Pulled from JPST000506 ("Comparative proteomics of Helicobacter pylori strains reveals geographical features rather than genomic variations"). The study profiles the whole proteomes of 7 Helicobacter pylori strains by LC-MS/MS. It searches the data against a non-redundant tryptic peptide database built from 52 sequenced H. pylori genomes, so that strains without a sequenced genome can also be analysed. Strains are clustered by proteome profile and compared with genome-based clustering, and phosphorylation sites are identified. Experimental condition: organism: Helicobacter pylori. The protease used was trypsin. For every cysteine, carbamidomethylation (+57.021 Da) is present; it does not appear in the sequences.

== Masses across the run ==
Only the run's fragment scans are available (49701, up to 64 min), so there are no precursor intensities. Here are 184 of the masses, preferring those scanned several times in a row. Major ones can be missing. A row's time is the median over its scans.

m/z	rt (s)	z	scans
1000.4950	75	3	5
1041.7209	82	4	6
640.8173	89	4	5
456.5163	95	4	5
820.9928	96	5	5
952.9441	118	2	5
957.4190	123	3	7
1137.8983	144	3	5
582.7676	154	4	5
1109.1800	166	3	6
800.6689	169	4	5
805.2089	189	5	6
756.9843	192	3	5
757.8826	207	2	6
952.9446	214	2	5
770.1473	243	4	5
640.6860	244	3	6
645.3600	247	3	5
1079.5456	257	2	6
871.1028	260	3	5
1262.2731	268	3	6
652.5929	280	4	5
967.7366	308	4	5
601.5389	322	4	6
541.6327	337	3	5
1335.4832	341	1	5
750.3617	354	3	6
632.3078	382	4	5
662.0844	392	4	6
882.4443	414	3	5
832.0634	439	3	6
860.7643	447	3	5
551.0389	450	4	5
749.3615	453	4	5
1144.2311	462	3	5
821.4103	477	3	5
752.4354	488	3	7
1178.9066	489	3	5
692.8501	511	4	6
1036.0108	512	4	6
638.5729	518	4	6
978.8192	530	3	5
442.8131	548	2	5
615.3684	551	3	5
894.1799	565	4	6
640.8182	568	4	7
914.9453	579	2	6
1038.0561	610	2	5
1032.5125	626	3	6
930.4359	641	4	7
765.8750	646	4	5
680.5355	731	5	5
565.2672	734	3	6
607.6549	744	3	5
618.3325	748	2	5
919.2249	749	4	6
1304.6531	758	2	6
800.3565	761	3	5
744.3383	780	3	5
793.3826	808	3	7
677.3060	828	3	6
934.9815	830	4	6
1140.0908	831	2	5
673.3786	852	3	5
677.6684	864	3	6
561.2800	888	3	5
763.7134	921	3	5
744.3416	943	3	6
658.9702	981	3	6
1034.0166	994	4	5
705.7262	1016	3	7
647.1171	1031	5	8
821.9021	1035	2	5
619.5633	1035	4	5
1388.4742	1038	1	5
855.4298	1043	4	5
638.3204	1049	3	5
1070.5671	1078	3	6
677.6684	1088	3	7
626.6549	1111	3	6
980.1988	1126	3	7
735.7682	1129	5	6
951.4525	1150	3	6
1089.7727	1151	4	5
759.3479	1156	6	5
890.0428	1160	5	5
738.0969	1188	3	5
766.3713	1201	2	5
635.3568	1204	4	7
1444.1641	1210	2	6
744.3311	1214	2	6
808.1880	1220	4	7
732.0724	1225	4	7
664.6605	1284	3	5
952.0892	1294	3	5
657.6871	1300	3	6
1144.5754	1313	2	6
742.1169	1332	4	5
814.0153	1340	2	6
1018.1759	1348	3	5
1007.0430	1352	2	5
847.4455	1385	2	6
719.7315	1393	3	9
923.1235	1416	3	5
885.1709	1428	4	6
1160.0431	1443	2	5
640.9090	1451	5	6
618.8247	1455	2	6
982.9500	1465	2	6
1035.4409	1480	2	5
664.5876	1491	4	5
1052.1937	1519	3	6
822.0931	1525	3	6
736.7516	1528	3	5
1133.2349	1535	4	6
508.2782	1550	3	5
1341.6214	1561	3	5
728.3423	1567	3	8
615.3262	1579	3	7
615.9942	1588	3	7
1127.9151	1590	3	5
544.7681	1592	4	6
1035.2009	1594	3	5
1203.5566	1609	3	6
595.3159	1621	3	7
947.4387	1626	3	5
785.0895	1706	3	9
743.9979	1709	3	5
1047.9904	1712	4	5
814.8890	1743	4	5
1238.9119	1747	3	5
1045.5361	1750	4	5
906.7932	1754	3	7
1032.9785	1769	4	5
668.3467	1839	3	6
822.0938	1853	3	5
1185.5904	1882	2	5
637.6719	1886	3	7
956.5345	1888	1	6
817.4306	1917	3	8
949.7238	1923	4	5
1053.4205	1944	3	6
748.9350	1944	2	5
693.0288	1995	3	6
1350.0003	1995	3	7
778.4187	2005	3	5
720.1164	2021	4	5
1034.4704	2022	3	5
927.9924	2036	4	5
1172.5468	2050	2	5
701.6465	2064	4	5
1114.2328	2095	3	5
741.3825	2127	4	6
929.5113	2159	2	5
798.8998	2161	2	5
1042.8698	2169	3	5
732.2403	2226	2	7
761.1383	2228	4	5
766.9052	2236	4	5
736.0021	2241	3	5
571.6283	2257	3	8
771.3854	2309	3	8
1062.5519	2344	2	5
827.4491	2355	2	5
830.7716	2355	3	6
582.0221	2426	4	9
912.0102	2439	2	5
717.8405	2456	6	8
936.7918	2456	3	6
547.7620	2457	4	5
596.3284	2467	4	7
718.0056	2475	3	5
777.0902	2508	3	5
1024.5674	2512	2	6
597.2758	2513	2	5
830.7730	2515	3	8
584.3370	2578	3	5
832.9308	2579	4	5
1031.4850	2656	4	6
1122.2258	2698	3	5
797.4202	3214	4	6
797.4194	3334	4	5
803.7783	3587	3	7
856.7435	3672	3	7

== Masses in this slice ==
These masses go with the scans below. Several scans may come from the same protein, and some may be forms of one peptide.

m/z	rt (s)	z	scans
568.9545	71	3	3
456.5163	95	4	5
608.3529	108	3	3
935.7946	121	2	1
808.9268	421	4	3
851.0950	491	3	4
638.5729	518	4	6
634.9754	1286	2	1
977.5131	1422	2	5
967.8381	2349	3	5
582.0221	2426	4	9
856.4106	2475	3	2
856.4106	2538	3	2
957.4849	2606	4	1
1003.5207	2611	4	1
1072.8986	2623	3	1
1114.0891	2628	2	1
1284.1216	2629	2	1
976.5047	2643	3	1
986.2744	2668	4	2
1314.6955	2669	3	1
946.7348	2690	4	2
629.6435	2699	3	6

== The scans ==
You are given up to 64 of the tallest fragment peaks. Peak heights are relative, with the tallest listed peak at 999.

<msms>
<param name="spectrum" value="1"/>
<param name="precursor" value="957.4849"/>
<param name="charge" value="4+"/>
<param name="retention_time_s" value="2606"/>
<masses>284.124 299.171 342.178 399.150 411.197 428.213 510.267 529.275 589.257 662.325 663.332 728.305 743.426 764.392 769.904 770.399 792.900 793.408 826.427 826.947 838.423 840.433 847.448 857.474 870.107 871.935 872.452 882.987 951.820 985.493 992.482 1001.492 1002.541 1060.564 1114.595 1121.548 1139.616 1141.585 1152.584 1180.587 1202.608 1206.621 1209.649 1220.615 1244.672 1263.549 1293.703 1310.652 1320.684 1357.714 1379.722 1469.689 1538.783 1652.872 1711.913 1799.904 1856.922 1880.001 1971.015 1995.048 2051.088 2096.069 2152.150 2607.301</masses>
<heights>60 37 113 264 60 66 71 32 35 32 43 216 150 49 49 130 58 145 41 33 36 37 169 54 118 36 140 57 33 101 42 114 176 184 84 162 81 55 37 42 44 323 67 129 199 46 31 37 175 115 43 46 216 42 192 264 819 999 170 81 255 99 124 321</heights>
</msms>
Peptide call: N(deam)GSITSVQAVYVPADDLTDPAPASVFAHLDATTVLNR (75%); NGSITSVQ(deam)AVYVPADDLTDPAPASVFAHLDATTVLNR (15%)
Source protein: ATP synthase subunit beta (atpD, Q9ZK81)
Peak labels (first sequence): 284.124: internal-PAD, 299.171: internal-VQA, 399.150: internal-PADD, 847.448: y16-H2O 2+, 872.452: y8-NH3, 1121.548: b11, 1139.616: y10, 1202.608: b12-H2O, 1220.615: b12, 1357.714: y12, 1711.913: y16, 1880.001: y18, 2096.069: y20, 2607.301: y25

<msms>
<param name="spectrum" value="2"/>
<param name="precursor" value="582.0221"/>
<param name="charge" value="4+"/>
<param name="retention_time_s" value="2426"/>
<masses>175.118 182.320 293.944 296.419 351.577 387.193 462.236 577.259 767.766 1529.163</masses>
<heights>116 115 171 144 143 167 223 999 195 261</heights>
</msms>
Peptide call: PHIQSSHSNHFDFTIDTADR (60%)
Source protein: a variant or close relative of Protein VdlD (vdlD, P0A0Q7), if the peptide is right
Peak labels: 175.118: y1, 387.193: y7-H2O 2+, 462.236: y4, 577.259: y5

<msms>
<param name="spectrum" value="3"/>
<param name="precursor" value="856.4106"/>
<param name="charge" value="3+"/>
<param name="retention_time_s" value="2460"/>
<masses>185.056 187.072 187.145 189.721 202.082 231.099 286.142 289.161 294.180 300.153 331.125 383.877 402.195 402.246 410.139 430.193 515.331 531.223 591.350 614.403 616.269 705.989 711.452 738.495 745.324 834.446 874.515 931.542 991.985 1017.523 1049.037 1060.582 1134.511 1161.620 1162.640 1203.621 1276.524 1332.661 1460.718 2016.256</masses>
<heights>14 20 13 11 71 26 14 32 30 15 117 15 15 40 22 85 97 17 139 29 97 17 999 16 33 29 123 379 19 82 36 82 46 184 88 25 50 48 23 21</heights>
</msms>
Peptide call: DALN(deam)GIMDYLQESVGTHMPSIFK (90%)
Source protein: Chemotaxis protein (DD751_00880, A0A496H8Y8)
Peak labels: 187.072: b2, 294.180: y2, 300.153: b3, 591.350: y5, 1017.523: y9, 1203.621: y11, 1332.661: y12, 1460.718: y13

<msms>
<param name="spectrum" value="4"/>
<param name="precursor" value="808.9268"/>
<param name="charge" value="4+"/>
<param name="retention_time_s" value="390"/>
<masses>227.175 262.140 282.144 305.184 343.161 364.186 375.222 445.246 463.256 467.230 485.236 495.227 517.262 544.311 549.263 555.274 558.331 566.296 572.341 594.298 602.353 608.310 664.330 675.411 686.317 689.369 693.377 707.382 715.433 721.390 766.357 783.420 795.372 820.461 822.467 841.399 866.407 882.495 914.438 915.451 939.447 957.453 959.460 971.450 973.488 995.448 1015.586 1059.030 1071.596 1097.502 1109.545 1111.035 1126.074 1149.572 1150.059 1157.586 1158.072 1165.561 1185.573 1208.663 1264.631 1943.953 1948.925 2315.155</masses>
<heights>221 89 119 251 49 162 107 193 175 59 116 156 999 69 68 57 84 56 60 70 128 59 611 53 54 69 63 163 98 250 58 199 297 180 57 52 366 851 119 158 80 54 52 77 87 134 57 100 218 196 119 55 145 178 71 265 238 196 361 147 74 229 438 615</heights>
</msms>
Peptide call: LLMSYLVVPTTANFNNVM(ox)HGGELLNLLDK (99%)
Source protein: Protein VdlD (vdlD, P0A0Q7)
Peak labels: 227.175: b2, 262.140: y2, 364.186: internal-SYL, 375.222: y3, 445.246: b4, 463.256: internal-SYLV, 485.236: internal-PTTAN, 495.227: internal-LMSY, 602.353: y5, 608.310: b5, 715.433: y6, 721.390: b6, 820.461: b7, 915.451: y16 2+, 1071.596: y10, 1157.586: y21 2+, 1208.663: y11, 1943.953: y17
Looks chimeric with: TLLKPDDVMDGVASM(ox)IHEVGIEAMFPDGTK, charge 4, m/z 808.89; its peaks: 305.184: y3, 517.262: y5, 664.330: y6, 783.420: b7, 795.372: y7, 866.407: y8, 882.495: b8, 995.448: y9, 1185.573: b11

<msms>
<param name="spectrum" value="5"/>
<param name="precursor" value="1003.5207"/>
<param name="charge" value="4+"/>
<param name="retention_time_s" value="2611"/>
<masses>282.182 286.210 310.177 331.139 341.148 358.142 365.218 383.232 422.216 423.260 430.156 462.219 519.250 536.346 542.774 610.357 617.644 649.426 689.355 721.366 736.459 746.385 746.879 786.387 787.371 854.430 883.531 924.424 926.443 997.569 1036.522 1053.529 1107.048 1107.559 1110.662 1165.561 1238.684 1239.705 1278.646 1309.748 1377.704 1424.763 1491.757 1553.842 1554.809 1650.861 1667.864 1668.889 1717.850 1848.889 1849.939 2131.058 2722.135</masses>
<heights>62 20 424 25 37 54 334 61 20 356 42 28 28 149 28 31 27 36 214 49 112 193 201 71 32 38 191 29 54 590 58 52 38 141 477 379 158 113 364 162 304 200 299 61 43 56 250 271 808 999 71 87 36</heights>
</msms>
Peptide call: ARDLNSEHIEIVNPEMPLATINEDAQLNFSLIIYK (99%)
Source protein: a variant or close relative of DNA-directed RNA polymerase subunit alpha (rpoA, Q9ZJT5)
Peak labels: 282.182: internal-PLA, 310.177: y2, 341.148: internal-NPE, 358.142: internal-PEM, 383.232: internal-PLAT, 423.260: y3, 430.156: internal-NEDA, 462.219: b8 2+, 536.346: y4, 610.357: internal-PLATIN, 649.426: y5, 689.355: b12 2+, 736.459: y6, 746.385: b13 2+, 786.387: b7, 883.531: y7, 997.569: y8, 1036.522: b9, 1107.048: b20-H2O 2+, 1107.559: b20-NH3 2+, 1110.662: y9, 1165.561: b10, 1278.646: b11, 1309.748: y11, 1377.704: b12, 1424.763: y12, 1491.757: b13, 1553.842: y13, 1650.861: y14-NH3, 1667.864: y14, 1668.889: y29-H2O 2+, 1717.850: b15, 1848.889: b16

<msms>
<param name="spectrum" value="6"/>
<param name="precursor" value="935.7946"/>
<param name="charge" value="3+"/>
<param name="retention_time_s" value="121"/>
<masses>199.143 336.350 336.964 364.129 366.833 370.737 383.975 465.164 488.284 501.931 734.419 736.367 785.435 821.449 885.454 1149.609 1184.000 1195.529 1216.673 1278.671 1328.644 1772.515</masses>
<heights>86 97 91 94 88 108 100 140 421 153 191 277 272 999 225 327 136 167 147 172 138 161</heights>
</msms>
Peptide call: no confident match
Several fragments fit a peptide of similar m/z: TSIEVALAYADDYNENTLSFVNNIK, charge 3, m/z 935.46; its peaks: 488.284: y4, 734.419: y6, 785.435: b8, 821.449: y7, 1278.671: y11

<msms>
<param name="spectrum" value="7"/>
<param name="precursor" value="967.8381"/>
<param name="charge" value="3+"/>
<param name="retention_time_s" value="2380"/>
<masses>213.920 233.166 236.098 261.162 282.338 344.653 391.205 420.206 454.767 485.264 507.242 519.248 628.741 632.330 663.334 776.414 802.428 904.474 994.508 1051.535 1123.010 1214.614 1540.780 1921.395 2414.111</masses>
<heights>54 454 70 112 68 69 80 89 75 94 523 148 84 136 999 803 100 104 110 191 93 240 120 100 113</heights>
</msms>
Peptide call: FIEELLGIGFKDPVEYFQLGVSGSEK (90%)
Source protein: a variant or close relative of Cysteine--tRNA ligase (cysS, P41259)
Peak labels: 233.166: a2, 261.162: b2, 420.206: y4, 485.264: internal-IEEL, 507.242: y5, 519.248: b4, 632.330: b5, 663.334: y7, 776.414: y8, 802.428: b7, 904.474: y9, 1051.535: y10, 1214.614: y11

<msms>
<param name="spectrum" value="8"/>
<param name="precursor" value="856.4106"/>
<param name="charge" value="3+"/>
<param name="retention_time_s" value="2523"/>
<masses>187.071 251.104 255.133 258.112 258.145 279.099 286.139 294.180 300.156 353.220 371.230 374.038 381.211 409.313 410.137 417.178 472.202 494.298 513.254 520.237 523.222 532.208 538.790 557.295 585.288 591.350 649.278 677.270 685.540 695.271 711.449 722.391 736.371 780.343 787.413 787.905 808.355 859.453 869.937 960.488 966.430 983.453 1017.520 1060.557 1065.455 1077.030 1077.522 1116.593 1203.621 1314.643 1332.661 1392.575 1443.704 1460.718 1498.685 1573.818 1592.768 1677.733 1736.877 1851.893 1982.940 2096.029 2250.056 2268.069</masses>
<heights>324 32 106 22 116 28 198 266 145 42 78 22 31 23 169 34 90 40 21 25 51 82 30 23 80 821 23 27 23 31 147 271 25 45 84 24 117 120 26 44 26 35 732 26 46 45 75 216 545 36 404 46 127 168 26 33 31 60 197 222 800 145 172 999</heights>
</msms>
The same precursor as scan 3. Shared peaks include scan 3's b2, b3, y2, y5, y9, y11, y12 and y13.
Peptide call: DALN(deam)GIMDYLQESVGTHMPSIFK (90%)
Source protein: Chemotaxis protein (DD751_00880, A0A496H8Y8)
Peak labels: 187.071: b2, 251.104: internal-DY-CO, 258.145: internal-VGT, 279.099: internal-DY, 286.139: internal-LN(deam)G, 294.180: y2, 300.156: b3, 410.137: internal-MDY, 417.178: internal-N(deam)GIM, 472.202: b5, 494.298: y4, 520.237: internal-DYLQ, 523.222: internal-IMDY, 557.295: a6, 585.288: b6, 591.350: y5, 722.391: y6, 787.413: y14 2+, 859.453: y7, 960.488: y8, 983.453: y17-NH3 2+, 1017.520: y9, 1077.030: y19 2+, 1077.522: y19 2+ isotope, 1116.593: y10, 1203.621: y11, 1314.643: y12-H2O, 1332.661: y12, 1443.704: y13-NH3, 1460.718: y13, 1573.818: y14, 1736.877: y15, 1851.893: y16, 1982.940: y17, 2096.029: y18, 2250.056: y20-H2O, 2268.069: y20

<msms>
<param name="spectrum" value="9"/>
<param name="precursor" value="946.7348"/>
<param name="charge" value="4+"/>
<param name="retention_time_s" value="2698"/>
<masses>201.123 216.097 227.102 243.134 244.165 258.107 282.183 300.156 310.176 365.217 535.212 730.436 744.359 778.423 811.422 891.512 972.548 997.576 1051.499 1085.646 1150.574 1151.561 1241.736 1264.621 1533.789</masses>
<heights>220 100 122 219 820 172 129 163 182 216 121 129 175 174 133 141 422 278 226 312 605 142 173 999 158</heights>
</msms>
Compared with scan 5, this peptide measures about 227.14 Da lighter. Shared peaks include scan 5's y2 and y8. Moved by the same mass: that scan's b11 to 1051.499 (b9 here), b12 to 1150.574 (b10 here), b13 to 1264.621 (b11 here).
Peptide call: DLNSEHIEIVNPEMPLATINEDAQLNFSLIIYK (60%)
Source protein: a variant or close relative of DNA-directed RNA polymerase subunit alpha (rpoA, Q9ZJT5), if the peptide is right
Peak labels: 201.123: a2, 282.183: internal-PLA, 310.176: y2, 997.576: y8, 1051.499: b9, 1150.574: b10, 1264.621: b11

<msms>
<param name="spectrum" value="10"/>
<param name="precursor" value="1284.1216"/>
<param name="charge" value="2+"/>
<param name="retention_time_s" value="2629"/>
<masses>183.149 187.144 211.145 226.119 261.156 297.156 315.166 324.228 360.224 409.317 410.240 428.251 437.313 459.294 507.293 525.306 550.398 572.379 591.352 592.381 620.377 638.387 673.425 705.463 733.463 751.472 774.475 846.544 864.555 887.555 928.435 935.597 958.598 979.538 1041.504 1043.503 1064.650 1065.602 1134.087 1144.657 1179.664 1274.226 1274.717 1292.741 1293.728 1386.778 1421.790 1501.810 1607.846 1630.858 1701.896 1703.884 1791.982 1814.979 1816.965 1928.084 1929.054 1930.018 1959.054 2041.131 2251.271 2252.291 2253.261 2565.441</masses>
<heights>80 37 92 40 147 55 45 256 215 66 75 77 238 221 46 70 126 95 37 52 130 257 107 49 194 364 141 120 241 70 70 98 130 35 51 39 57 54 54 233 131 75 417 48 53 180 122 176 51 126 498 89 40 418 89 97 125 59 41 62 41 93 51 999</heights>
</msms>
Peptide call: DALNGIMDYLQESVGTHMPSIFK with an M+1 precursor (60%)
Source protein: Chemotaxis protein (DD751_00880, A0A496H8Y8), if the peptide is right
Peak labels: 591.352: y5

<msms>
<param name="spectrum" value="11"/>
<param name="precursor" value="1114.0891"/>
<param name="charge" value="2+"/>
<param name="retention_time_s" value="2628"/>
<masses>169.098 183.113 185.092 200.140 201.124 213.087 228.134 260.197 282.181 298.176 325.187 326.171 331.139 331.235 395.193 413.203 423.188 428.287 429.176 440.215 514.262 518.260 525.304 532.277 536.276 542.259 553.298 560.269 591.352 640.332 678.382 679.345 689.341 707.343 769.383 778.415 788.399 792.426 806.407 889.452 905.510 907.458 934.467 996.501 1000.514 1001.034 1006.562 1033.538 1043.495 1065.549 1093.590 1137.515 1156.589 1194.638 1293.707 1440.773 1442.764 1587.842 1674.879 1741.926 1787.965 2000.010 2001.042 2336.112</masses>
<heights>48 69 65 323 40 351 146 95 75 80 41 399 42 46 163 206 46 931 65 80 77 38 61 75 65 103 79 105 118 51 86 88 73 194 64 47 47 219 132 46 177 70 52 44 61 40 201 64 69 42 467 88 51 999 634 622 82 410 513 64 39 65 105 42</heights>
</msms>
Peptide call: NLPDLSFFVTSTLNSYPALK (75%)
Peak labels: 169.098: internal-PA, 183.113: internal-LS-H2O, 185.092: internal-PD-CO, 200.140: a2, 201.124: internal-LS, 213.087: internal-PD, 228.134: b2, 260.197: y2, 282.181: internal-PAL, 325.187: b3, 326.171: internal-LPD, 331.235: y3, 413.203: internal-PDLS, 423.188: b4-NH3, 428.287: y4, 440.215: b4, 525.304: a5, 536.276: b5-NH3, 553.298: b5, 560.269: internal-PDLSF, 591.352: y5, 640.332: b6, 678.382: y6, 707.343: internal-PDLSFF, 769.383: b7-H2O, 792.426: y7, 905.510: y8, 934.467: b8, 1000.514: y18 2+, 1006.562: y9, 1033.538: b9, 1093.590: y10, 1194.638: y11, 1293.707: y12, 1440.773: y13, 1587.842: y14, 1674.879: y15, 1787.965: y16

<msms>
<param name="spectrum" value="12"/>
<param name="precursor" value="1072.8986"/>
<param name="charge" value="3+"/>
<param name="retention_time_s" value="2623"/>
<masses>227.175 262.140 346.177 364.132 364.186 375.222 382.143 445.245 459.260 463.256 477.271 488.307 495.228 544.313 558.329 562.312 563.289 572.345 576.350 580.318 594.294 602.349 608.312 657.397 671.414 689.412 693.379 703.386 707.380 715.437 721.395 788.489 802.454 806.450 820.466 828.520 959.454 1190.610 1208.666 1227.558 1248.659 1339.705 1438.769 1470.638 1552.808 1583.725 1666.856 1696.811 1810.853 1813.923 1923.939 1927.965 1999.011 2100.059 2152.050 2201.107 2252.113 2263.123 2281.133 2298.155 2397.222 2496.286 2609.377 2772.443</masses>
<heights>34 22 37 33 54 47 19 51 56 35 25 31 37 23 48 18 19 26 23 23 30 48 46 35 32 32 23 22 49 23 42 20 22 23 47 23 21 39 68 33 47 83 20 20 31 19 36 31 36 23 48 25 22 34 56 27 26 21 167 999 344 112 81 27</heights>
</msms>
Compared with scan 4, the neutral mass is about 16.00 Da lighter. Recurring here: scan 4's b5, b6, b7, y2, y3, y5, y6 and y11. Shifted by that mass: that scan's y17 to 1927.965.
Peptide call: LLMSYLVVPTTANFNNVMHGGELLNLLDK (99%)
Source protein: Protein VdlD (vdlD, P0A0Q7)
Peak labels: 227.175: b2, 262.140: y2, 346.177: internal-SYL-H2O, 364.132: internal-MSY-H2O, 364.186: internal-SYL, 375.222: y3, 382.143: internal-MSY, 445.245: b4, 463.256: internal-SYLV, 488.307: y4, 495.228: internal-LMSY, 580.318: a5, 602.349: y5, 608.312: b5, 703.386: b6-H2O, 715.437: y6, 721.395: b6, 802.454: b7-H2O, 820.466: b7, 828.520: y7, 1190.610: y22-NH3 2+, 1208.666: y11, 1248.659: y23 2+, 1339.705: y12, 1438.769: y13, 1552.808: y14, 1666.856: y15, 1813.923: y16, 1927.965: y17, 1999.011: y18, 2100.059: y19, 2201.107: y20, 2281.133: y21-NH3, 2298.155: y21, 2397.222: y22, 2496.286: y23, 2609.377: y24, 2772.443: y25

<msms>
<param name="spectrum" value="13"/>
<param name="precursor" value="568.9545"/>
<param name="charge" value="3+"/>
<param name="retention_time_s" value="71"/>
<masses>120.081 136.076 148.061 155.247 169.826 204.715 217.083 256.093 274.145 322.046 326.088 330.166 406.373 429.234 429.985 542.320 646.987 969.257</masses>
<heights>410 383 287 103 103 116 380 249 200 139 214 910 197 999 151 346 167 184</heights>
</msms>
Peptide call: TDIVIQSMANILSGNE (90%)
Source protein: DUF2018 family protein (BIZ48_00620, A0A1Q9JB95)
Peak labels: 148.061: y1, 217.083: b2, 330.166: b3, 429.234: b4, 542.320: b5

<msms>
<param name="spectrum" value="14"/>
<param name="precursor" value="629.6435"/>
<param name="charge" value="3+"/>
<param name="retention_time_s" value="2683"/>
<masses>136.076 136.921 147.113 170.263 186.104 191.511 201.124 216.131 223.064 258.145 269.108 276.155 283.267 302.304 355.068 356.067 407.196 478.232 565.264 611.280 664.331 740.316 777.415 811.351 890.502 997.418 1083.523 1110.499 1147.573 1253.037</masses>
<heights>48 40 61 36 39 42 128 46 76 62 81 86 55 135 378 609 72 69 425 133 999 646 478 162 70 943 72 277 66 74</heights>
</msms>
Peptide call: HMGWVEAADLIVSAMEK (99%)
Source protein: Isocitrate dehydrogenase [NADP] (icd, P56063)
Peak labels: 147.113: y1, 258.145: y2-H2O, 269.108: b2, 276.155: y2, 407.196: y3, 478.232: y4, 565.264: y5, 611.280: b5, 664.331: y6, 740.316: b6, 777.415: y7, 811.351: b7, 890.502: y8, 997.418: b9, 1110.499: b10

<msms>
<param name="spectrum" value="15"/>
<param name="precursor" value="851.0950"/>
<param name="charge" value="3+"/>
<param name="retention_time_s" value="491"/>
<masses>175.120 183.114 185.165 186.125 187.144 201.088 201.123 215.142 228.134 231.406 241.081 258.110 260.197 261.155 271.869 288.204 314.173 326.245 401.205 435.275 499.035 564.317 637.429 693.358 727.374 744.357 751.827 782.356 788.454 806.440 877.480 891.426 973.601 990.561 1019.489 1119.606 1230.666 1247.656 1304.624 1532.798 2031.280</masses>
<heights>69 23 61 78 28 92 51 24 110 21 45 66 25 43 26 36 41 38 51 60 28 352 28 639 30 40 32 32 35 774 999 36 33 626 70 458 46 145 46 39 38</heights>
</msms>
Peptide call: AELSSQQFQGEVQELAIEEFLR (99%)
Source protein: a variant or close relative of DUF2130 domain-containing protein (F7218_06250, A0A7K1P1I7)
Peak labels: 175.120: y1, 183.114: internal-LS-H2O, 201.088: b2, 201.123: internal-LS, 228.134: internal-VQ, 258.110: internal-QE, 288.204: y2, 314.173: b3, 401.205: b4, 435.275: y3, 564.317: y4, 693.358: y5, 744.357: b7, 806.440: y6, 877.480: y7, 891.426: b8, 990.561: y8, 1019.489: b9, 1119.606: y9, 1247.656: y10, 1304.624: b12, 1532.798: y13

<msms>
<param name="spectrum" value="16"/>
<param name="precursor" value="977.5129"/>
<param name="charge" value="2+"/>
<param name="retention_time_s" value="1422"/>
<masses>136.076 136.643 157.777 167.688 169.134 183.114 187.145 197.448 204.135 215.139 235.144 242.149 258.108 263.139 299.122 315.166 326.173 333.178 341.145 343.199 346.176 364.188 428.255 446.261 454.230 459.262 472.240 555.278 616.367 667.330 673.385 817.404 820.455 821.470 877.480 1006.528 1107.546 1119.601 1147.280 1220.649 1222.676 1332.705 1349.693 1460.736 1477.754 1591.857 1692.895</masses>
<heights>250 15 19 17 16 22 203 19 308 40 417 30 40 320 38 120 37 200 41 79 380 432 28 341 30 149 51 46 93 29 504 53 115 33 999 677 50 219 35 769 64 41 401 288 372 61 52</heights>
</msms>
Peptide call: YVTLQETLEGFGGILEGK (99%)
Source protein: ATP synthase subunit beta (atpD, Q9ZK81)
Peak labels: 136.076: immonium Y, 187.145: internal-TL-CO, 204.135: y2, 215.139: internal-TL, 235.144: a2, 242.149: internal-LQ, 258.108: internal-QE, 263.139: b2, 315.166: y3-H2O, 333.178: y3, 343.199: internal-TLQ, 346.176: b3-H2O, 364.188: b3, 428.255: y4-H2O, 446.261: y4, 459.262: b4-H2O, 472.240: internal-TLQE, 616.367: y6, 673.385: y7, 817.404: b7-H2O, 820.455: y8, 877.480: y9, 1006.528: y10, 1119.601: y11, 1220.649: y12, 1349.693: y13, 1460.736: y14-NH3, 1477.754: y14

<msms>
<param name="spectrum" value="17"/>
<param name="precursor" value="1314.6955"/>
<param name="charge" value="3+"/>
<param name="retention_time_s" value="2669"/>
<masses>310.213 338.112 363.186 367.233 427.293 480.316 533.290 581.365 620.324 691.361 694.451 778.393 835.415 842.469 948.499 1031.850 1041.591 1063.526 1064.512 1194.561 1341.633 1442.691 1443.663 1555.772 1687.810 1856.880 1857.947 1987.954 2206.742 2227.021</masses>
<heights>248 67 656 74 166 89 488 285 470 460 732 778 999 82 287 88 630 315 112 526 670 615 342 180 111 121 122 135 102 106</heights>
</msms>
Peptide call: LTLVATIGSNAPYIGLLGTVMGIMLTFMDLGSASGIDTK (90%)
Source protein: Putative biopolymer transport protein ExbB-like 2 (HP_1445, O25986) (or a close relative)
Peak labels: 310.213: b3-H2O, 363.186: y3, 427.293: b4, 480.316: b5-H2O, 533.290: y5, 581.365: b6-H2O, 620.324: y6, 691.361: y7, 694.451: b7-H2O, 778.393: y8, 835.415: y9, 948.499: y10, 1041.591: b11, 1063.526: y11, 1194.561: y12, 1341.633: y13, 1442.691: y14, 1555.772: y15, 1987.954: y19

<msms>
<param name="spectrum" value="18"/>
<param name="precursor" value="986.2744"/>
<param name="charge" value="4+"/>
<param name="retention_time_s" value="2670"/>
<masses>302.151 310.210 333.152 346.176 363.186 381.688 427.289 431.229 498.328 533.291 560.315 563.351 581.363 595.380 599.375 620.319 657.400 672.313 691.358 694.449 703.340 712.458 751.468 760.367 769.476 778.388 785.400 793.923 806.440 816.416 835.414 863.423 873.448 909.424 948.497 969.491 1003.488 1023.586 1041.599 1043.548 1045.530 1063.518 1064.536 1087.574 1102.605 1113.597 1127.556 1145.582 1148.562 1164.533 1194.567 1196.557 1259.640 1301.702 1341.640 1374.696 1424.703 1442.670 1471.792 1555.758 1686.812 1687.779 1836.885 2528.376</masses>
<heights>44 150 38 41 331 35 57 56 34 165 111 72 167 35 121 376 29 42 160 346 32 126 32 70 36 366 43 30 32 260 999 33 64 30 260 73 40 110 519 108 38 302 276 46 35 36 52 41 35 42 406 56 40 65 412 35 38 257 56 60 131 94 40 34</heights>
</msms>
Same neutral mass as scan 17, at another charge and at about the same time. Shared peaks include that scan's y8, y9, y10, y11, y12, y13, y14 and y15.
Peptide call: LTLVATIGSNAPYIGLLGTVMGIMLTFMDLGSASGIDTK (99%)
Source protein: Putative biopolymer transport protein ExbB-like 2 (HP_1445, O25986) (or a close relative)
Peak labels: 302.151: y6-NH3 2+, 310.210: b3-H2O, 346.176: internal-MLT, 363.186: y3, 427.289: b4, 431.229: internal-PYIG, 498.328: b5, 533.291: y5, 581.363: b6-H2O, 599.375: b6, 620.319: y6, 691.358: y7, 694.449: b7-H2O, 712.458: b7, 751.468: b8-H2O, 769.476: b8, 778.388: y8, 835.414: y9, 948.497: y10, 1023.586: b11-H2O, 1041.599: b11, 1045.530: y11-H2O, 1063.518: y11, 1194.567: y12, 1301.702: b13, 1341.640: y13, 1442.670: y14, 1471.792: b15, 1555.758: y15, 1686.812: y16

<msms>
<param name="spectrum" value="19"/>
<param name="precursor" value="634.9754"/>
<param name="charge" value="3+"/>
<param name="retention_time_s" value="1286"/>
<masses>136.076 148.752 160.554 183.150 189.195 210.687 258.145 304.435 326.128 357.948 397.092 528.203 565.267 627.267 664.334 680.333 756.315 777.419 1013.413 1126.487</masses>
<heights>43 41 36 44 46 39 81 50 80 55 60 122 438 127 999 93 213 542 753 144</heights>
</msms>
Compared with scan 14, this peptide measures about 16.00 Da heavier. Shared peaks include that scan's y5, y6 and y7. Shifted by that mass: that scan's b5 to 627.267, b6 to 756.315, b9 to 1013.413.
Peptide call: HM(ox)GWVEAADLIVSAMEK (85%)
Source protein: Isocitrate dehydrogenase [NADP] (icd, P56063)
Peak labels: 258.145: y2-H2O, 528.203: b4, 565.267: y5, 627.267: b5, 664.334: y6, 756.315: b6, 777.419: y7, 1013.413: b9

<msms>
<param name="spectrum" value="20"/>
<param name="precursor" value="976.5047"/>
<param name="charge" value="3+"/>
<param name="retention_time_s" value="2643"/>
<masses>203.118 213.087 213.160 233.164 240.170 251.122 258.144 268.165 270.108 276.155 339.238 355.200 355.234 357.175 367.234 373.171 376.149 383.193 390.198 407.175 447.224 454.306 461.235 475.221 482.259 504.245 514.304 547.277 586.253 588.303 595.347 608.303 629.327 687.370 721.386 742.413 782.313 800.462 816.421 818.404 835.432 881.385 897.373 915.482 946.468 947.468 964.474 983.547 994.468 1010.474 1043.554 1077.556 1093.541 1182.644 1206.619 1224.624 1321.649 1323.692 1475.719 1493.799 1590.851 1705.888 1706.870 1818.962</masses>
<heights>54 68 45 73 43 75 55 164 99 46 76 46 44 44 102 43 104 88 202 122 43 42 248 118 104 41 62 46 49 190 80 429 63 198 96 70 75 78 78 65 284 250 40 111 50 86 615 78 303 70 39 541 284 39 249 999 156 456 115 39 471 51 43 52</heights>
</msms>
Peptide call: FMQPDYVLVIDP(ox)GLVFIENIFANEK (99%)
Source protein: Pyruvate flavodoxin oxidoreductase subunit gamma (porG, A0A1Q4N5G2)
Peak labels: 213.087: internal-PD, 213.160: internal-VL, 251.122: a2, 258.144: y2-H2O, 276.155: y2, 357.175: internal-IEN, 373.171: y3-NH3, 376.149: internal-PDY, 390.198: y3, 407.175: b3, 461.235: y4, 475.221: internal-PDYV, 504.245: internal-FIEN, 588.303: internal-PDYVL, 608.303: y5, 687.370: internal-PDYVLV, 721.386: y6, 782.313: b6, 818.404: y7-NH3, 835.432: y7, 881.385: b7, 946.468: y8-H2O, 964.474: y8, 994.468: b8, 1077.556: y9, 1093.541: b9, 1206.619: b10, 1224.624: y10, 1321.649: b11, 1323.692: y11, 1493.799: y13

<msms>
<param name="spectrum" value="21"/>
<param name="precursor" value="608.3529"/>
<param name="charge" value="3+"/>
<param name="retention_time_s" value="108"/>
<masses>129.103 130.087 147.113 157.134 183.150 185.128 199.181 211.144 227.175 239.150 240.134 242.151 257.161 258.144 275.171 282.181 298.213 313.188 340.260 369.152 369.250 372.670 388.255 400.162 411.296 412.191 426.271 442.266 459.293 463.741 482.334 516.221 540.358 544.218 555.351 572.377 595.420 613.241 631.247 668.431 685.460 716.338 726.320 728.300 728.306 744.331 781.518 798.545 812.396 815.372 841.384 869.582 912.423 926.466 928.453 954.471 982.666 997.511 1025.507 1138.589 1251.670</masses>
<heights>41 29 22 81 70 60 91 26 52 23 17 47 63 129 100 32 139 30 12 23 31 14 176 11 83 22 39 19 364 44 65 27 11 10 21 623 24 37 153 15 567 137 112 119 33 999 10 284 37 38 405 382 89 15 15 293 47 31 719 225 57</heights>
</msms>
Peptide call: SGSHFDLPIALLIALQK (99%)
Source protein: YifB family Mg chelatase-like AAA ATPase (F7218_04555, A0A7K1P0C2)
Peak labels: 129.103: y1-H2O, 130.087: y1-NH3, 147.113: y1, 157.134: internal-IA-CO, 183.150: internal-LP-CO, 185.128: internal-IA, 199.181: internal-LL-CO, 211.144: internal-LP, 227.175: internal-LL, 242.151: internal-LQ, 257.161: y2-H2O, 258.144: y2-NH3, 275.171: y2, 282.181: internal-PIA, 298.213: internal-IAL, 313.188: internal-ALQ, 340.260: internal-LLI, 369.152: b4, 372.670: b7 2+, 388.255: y3, 400.162: internal-HFD, 411.296: internal-IALL, 412.191: b8-H2O 2+, 426.271: internal-IALQ, 442.266: y4-NH3, 459.293: y4, 516.221: b5, 540.358: y10 2+, 555.351: y5-NH3, 572.377: y5, 613.241: b6-H2O, 631.247: b6, 668.431: y6-NH3, 685.460: y6, 716.338: a7, 726.320: b7-H2O, 744.331: b7, 781.518: y7-NH3, 798.545: y7, 841.384: b8, 869.582: y8, 954.471: b9, 982.666: y9, 997.511: a10, 1025.507: b10, 1138.589: b11, 1251.670: b12

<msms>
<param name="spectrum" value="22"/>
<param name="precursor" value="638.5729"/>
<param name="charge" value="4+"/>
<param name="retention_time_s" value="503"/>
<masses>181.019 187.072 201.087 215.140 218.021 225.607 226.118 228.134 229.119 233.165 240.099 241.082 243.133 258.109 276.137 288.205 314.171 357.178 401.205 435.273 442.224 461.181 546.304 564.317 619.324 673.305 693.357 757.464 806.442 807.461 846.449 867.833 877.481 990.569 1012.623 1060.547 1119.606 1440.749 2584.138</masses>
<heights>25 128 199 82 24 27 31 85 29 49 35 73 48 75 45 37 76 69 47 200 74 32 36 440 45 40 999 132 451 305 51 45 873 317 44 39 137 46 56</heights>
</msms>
Same neutral mass as scan 15, in a different charge state and at about the same time. Shared peaks include that scan's y2, y3, y4, y5, y6, y7, y8 and y9.
Peptide call: AELSSQQFQGEVQELAIEEFLR (99%)
Source protein: a variant or close relative of DUF2130 domain-containing protein (F7218_06250, A0A7K1P1I7)
Peak labels: 187.072: internal-GE, 201.087: b2, 215.140: internal-EL-CO, 228.134: internal-VQ, 229.119: internal-EV, 240.099: internal-QE-H2O, 243.133: internal-EL, 258.109: internal-QE, 276.137: internal-QF, 288.205: y2, 314.171: b3, 357.178: internal-EVQ, 401.205: b4, 435.273: y3, 546.304: y4-H2O, 564.317: y4, 693.357: y5, 806.442: y6, 877.481: y7, 990.569: y8, 1119.606: y9

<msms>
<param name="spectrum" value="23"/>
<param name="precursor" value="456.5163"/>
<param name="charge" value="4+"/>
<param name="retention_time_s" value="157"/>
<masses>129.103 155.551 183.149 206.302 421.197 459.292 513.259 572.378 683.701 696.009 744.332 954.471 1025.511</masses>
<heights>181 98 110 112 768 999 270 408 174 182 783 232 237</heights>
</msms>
Same neutral mass as scan 21, at another charge. The peaks in common include that scan's b7, b9, b10, y4 and y5.
Peptide call: SGSHFDLPIALLIALQK (90%)
Source protein: YifB family Mg chelatase-like AAA ATPase (F7218_04555, A0A7K1P0C2)
Peak labels: 129.103: y1-H2O, 421.197: b8 2+, 459.292: y4, 513.259: b10 2+, 572.378: y5, 744.332: b7, 954.471: b9, 1025.511: b10

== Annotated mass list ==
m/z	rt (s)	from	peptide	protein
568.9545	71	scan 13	TDIVIQSMANILSGNE	DUF2018 family protein (A0A1Q9JB95)
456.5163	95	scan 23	SGSHFDLPIALLIALQK	YifB family Mg chelatase-like AAA ATPase (A0A7K1P0C2)
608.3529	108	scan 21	SGSHFDLPIALLIALQK	YifB family Mg chelatase-like AAA ATPase (A0A7K1P0C2)
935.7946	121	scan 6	not assigned	-
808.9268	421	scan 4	LLMSYLVVPTTANFNNVM(ox)HGGELLNLLDK	vdlD
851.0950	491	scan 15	AELSSQQFQGEVQELAIEEFLR	a variant or close relative of DUF2130 domain-containing protein (A0A7K1P1I7)
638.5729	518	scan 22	AELSSQQFQGEVQELAIEEFLR	a variant or close relative of DUF2130 domain-containing protein (A0A7K1P1I7)
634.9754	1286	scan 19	HM(ox)GWVEAADLIVSAMEK	icd
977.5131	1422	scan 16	YVTLQETLEGFGGILEGK	atpD
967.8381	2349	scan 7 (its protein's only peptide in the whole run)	FIEELLGIGFKDPVEYFQLGVSGSEK	a variant or close relative of cysS (rests on one peptide)
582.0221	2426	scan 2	PHIQSSHSNHFDFTIDTADR (uncertain)	a variant or close relative of vdlD, if the peptide is right
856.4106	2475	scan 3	DALN(deam)GIMDYLQESVGTHMPSIFK	Chemotaxis protein (A0A496H8Y8)
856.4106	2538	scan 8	DALN(deam)GIMDYLQESVGTHMPSIFK	Chemotaxis protein (A0A496H8Y8)
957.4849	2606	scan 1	N(deam)GSITSVQAVYVPADDLTDPAPASVFAHLDATTVLNR (site uncertain)	atpD
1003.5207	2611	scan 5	ARDLNSEHIEIVNPEMPLATINEDAQLNFSLIIYK	a variant or close relative of rpoA
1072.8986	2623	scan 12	LLMSYLVVPTTANFNNVMHGGELLNLLDK	vdlD
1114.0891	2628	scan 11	NLPDLSFFVTSTLNSYPALK (uncertain)	-
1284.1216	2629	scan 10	DALNGIMDYLQESVGTHMPSIFK with an M+1 precursor (uncertain)	Chemotaxis protein (A0A496H8Y8), if the peptide is right
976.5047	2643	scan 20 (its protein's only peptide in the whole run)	FMQPDYVLVIDP(ox)GLVFIENIFANEK	porG (rests on one peptide)
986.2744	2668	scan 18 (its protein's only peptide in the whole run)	LTLVATIGSNAPYIGLLGTVMGIMLTFMDLGSASGIDTK	HP_1445 (or a close relative) (rests on one peptide)
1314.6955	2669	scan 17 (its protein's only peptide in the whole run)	LTLVATIGSNAPYIGLLGTVMGIMLTFMDLGSASGIDTK	HP_1445 (or a close relative) (rests on one peptide)
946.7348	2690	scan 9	DLNSEHIEIVNPEMPLATINEDAQLNFSLIIYK (uncertain)	a variant or close relative of rpoA, if the peptide is right
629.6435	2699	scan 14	HMGWVEAADLIVSAMEK	icd

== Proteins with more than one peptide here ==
- Scans 1 and 16: 2 peptides of ATP synthase subunit beta (atpD, Q9ZK81). These scans cover residues 294-330 and 424-441 of its 469 residues.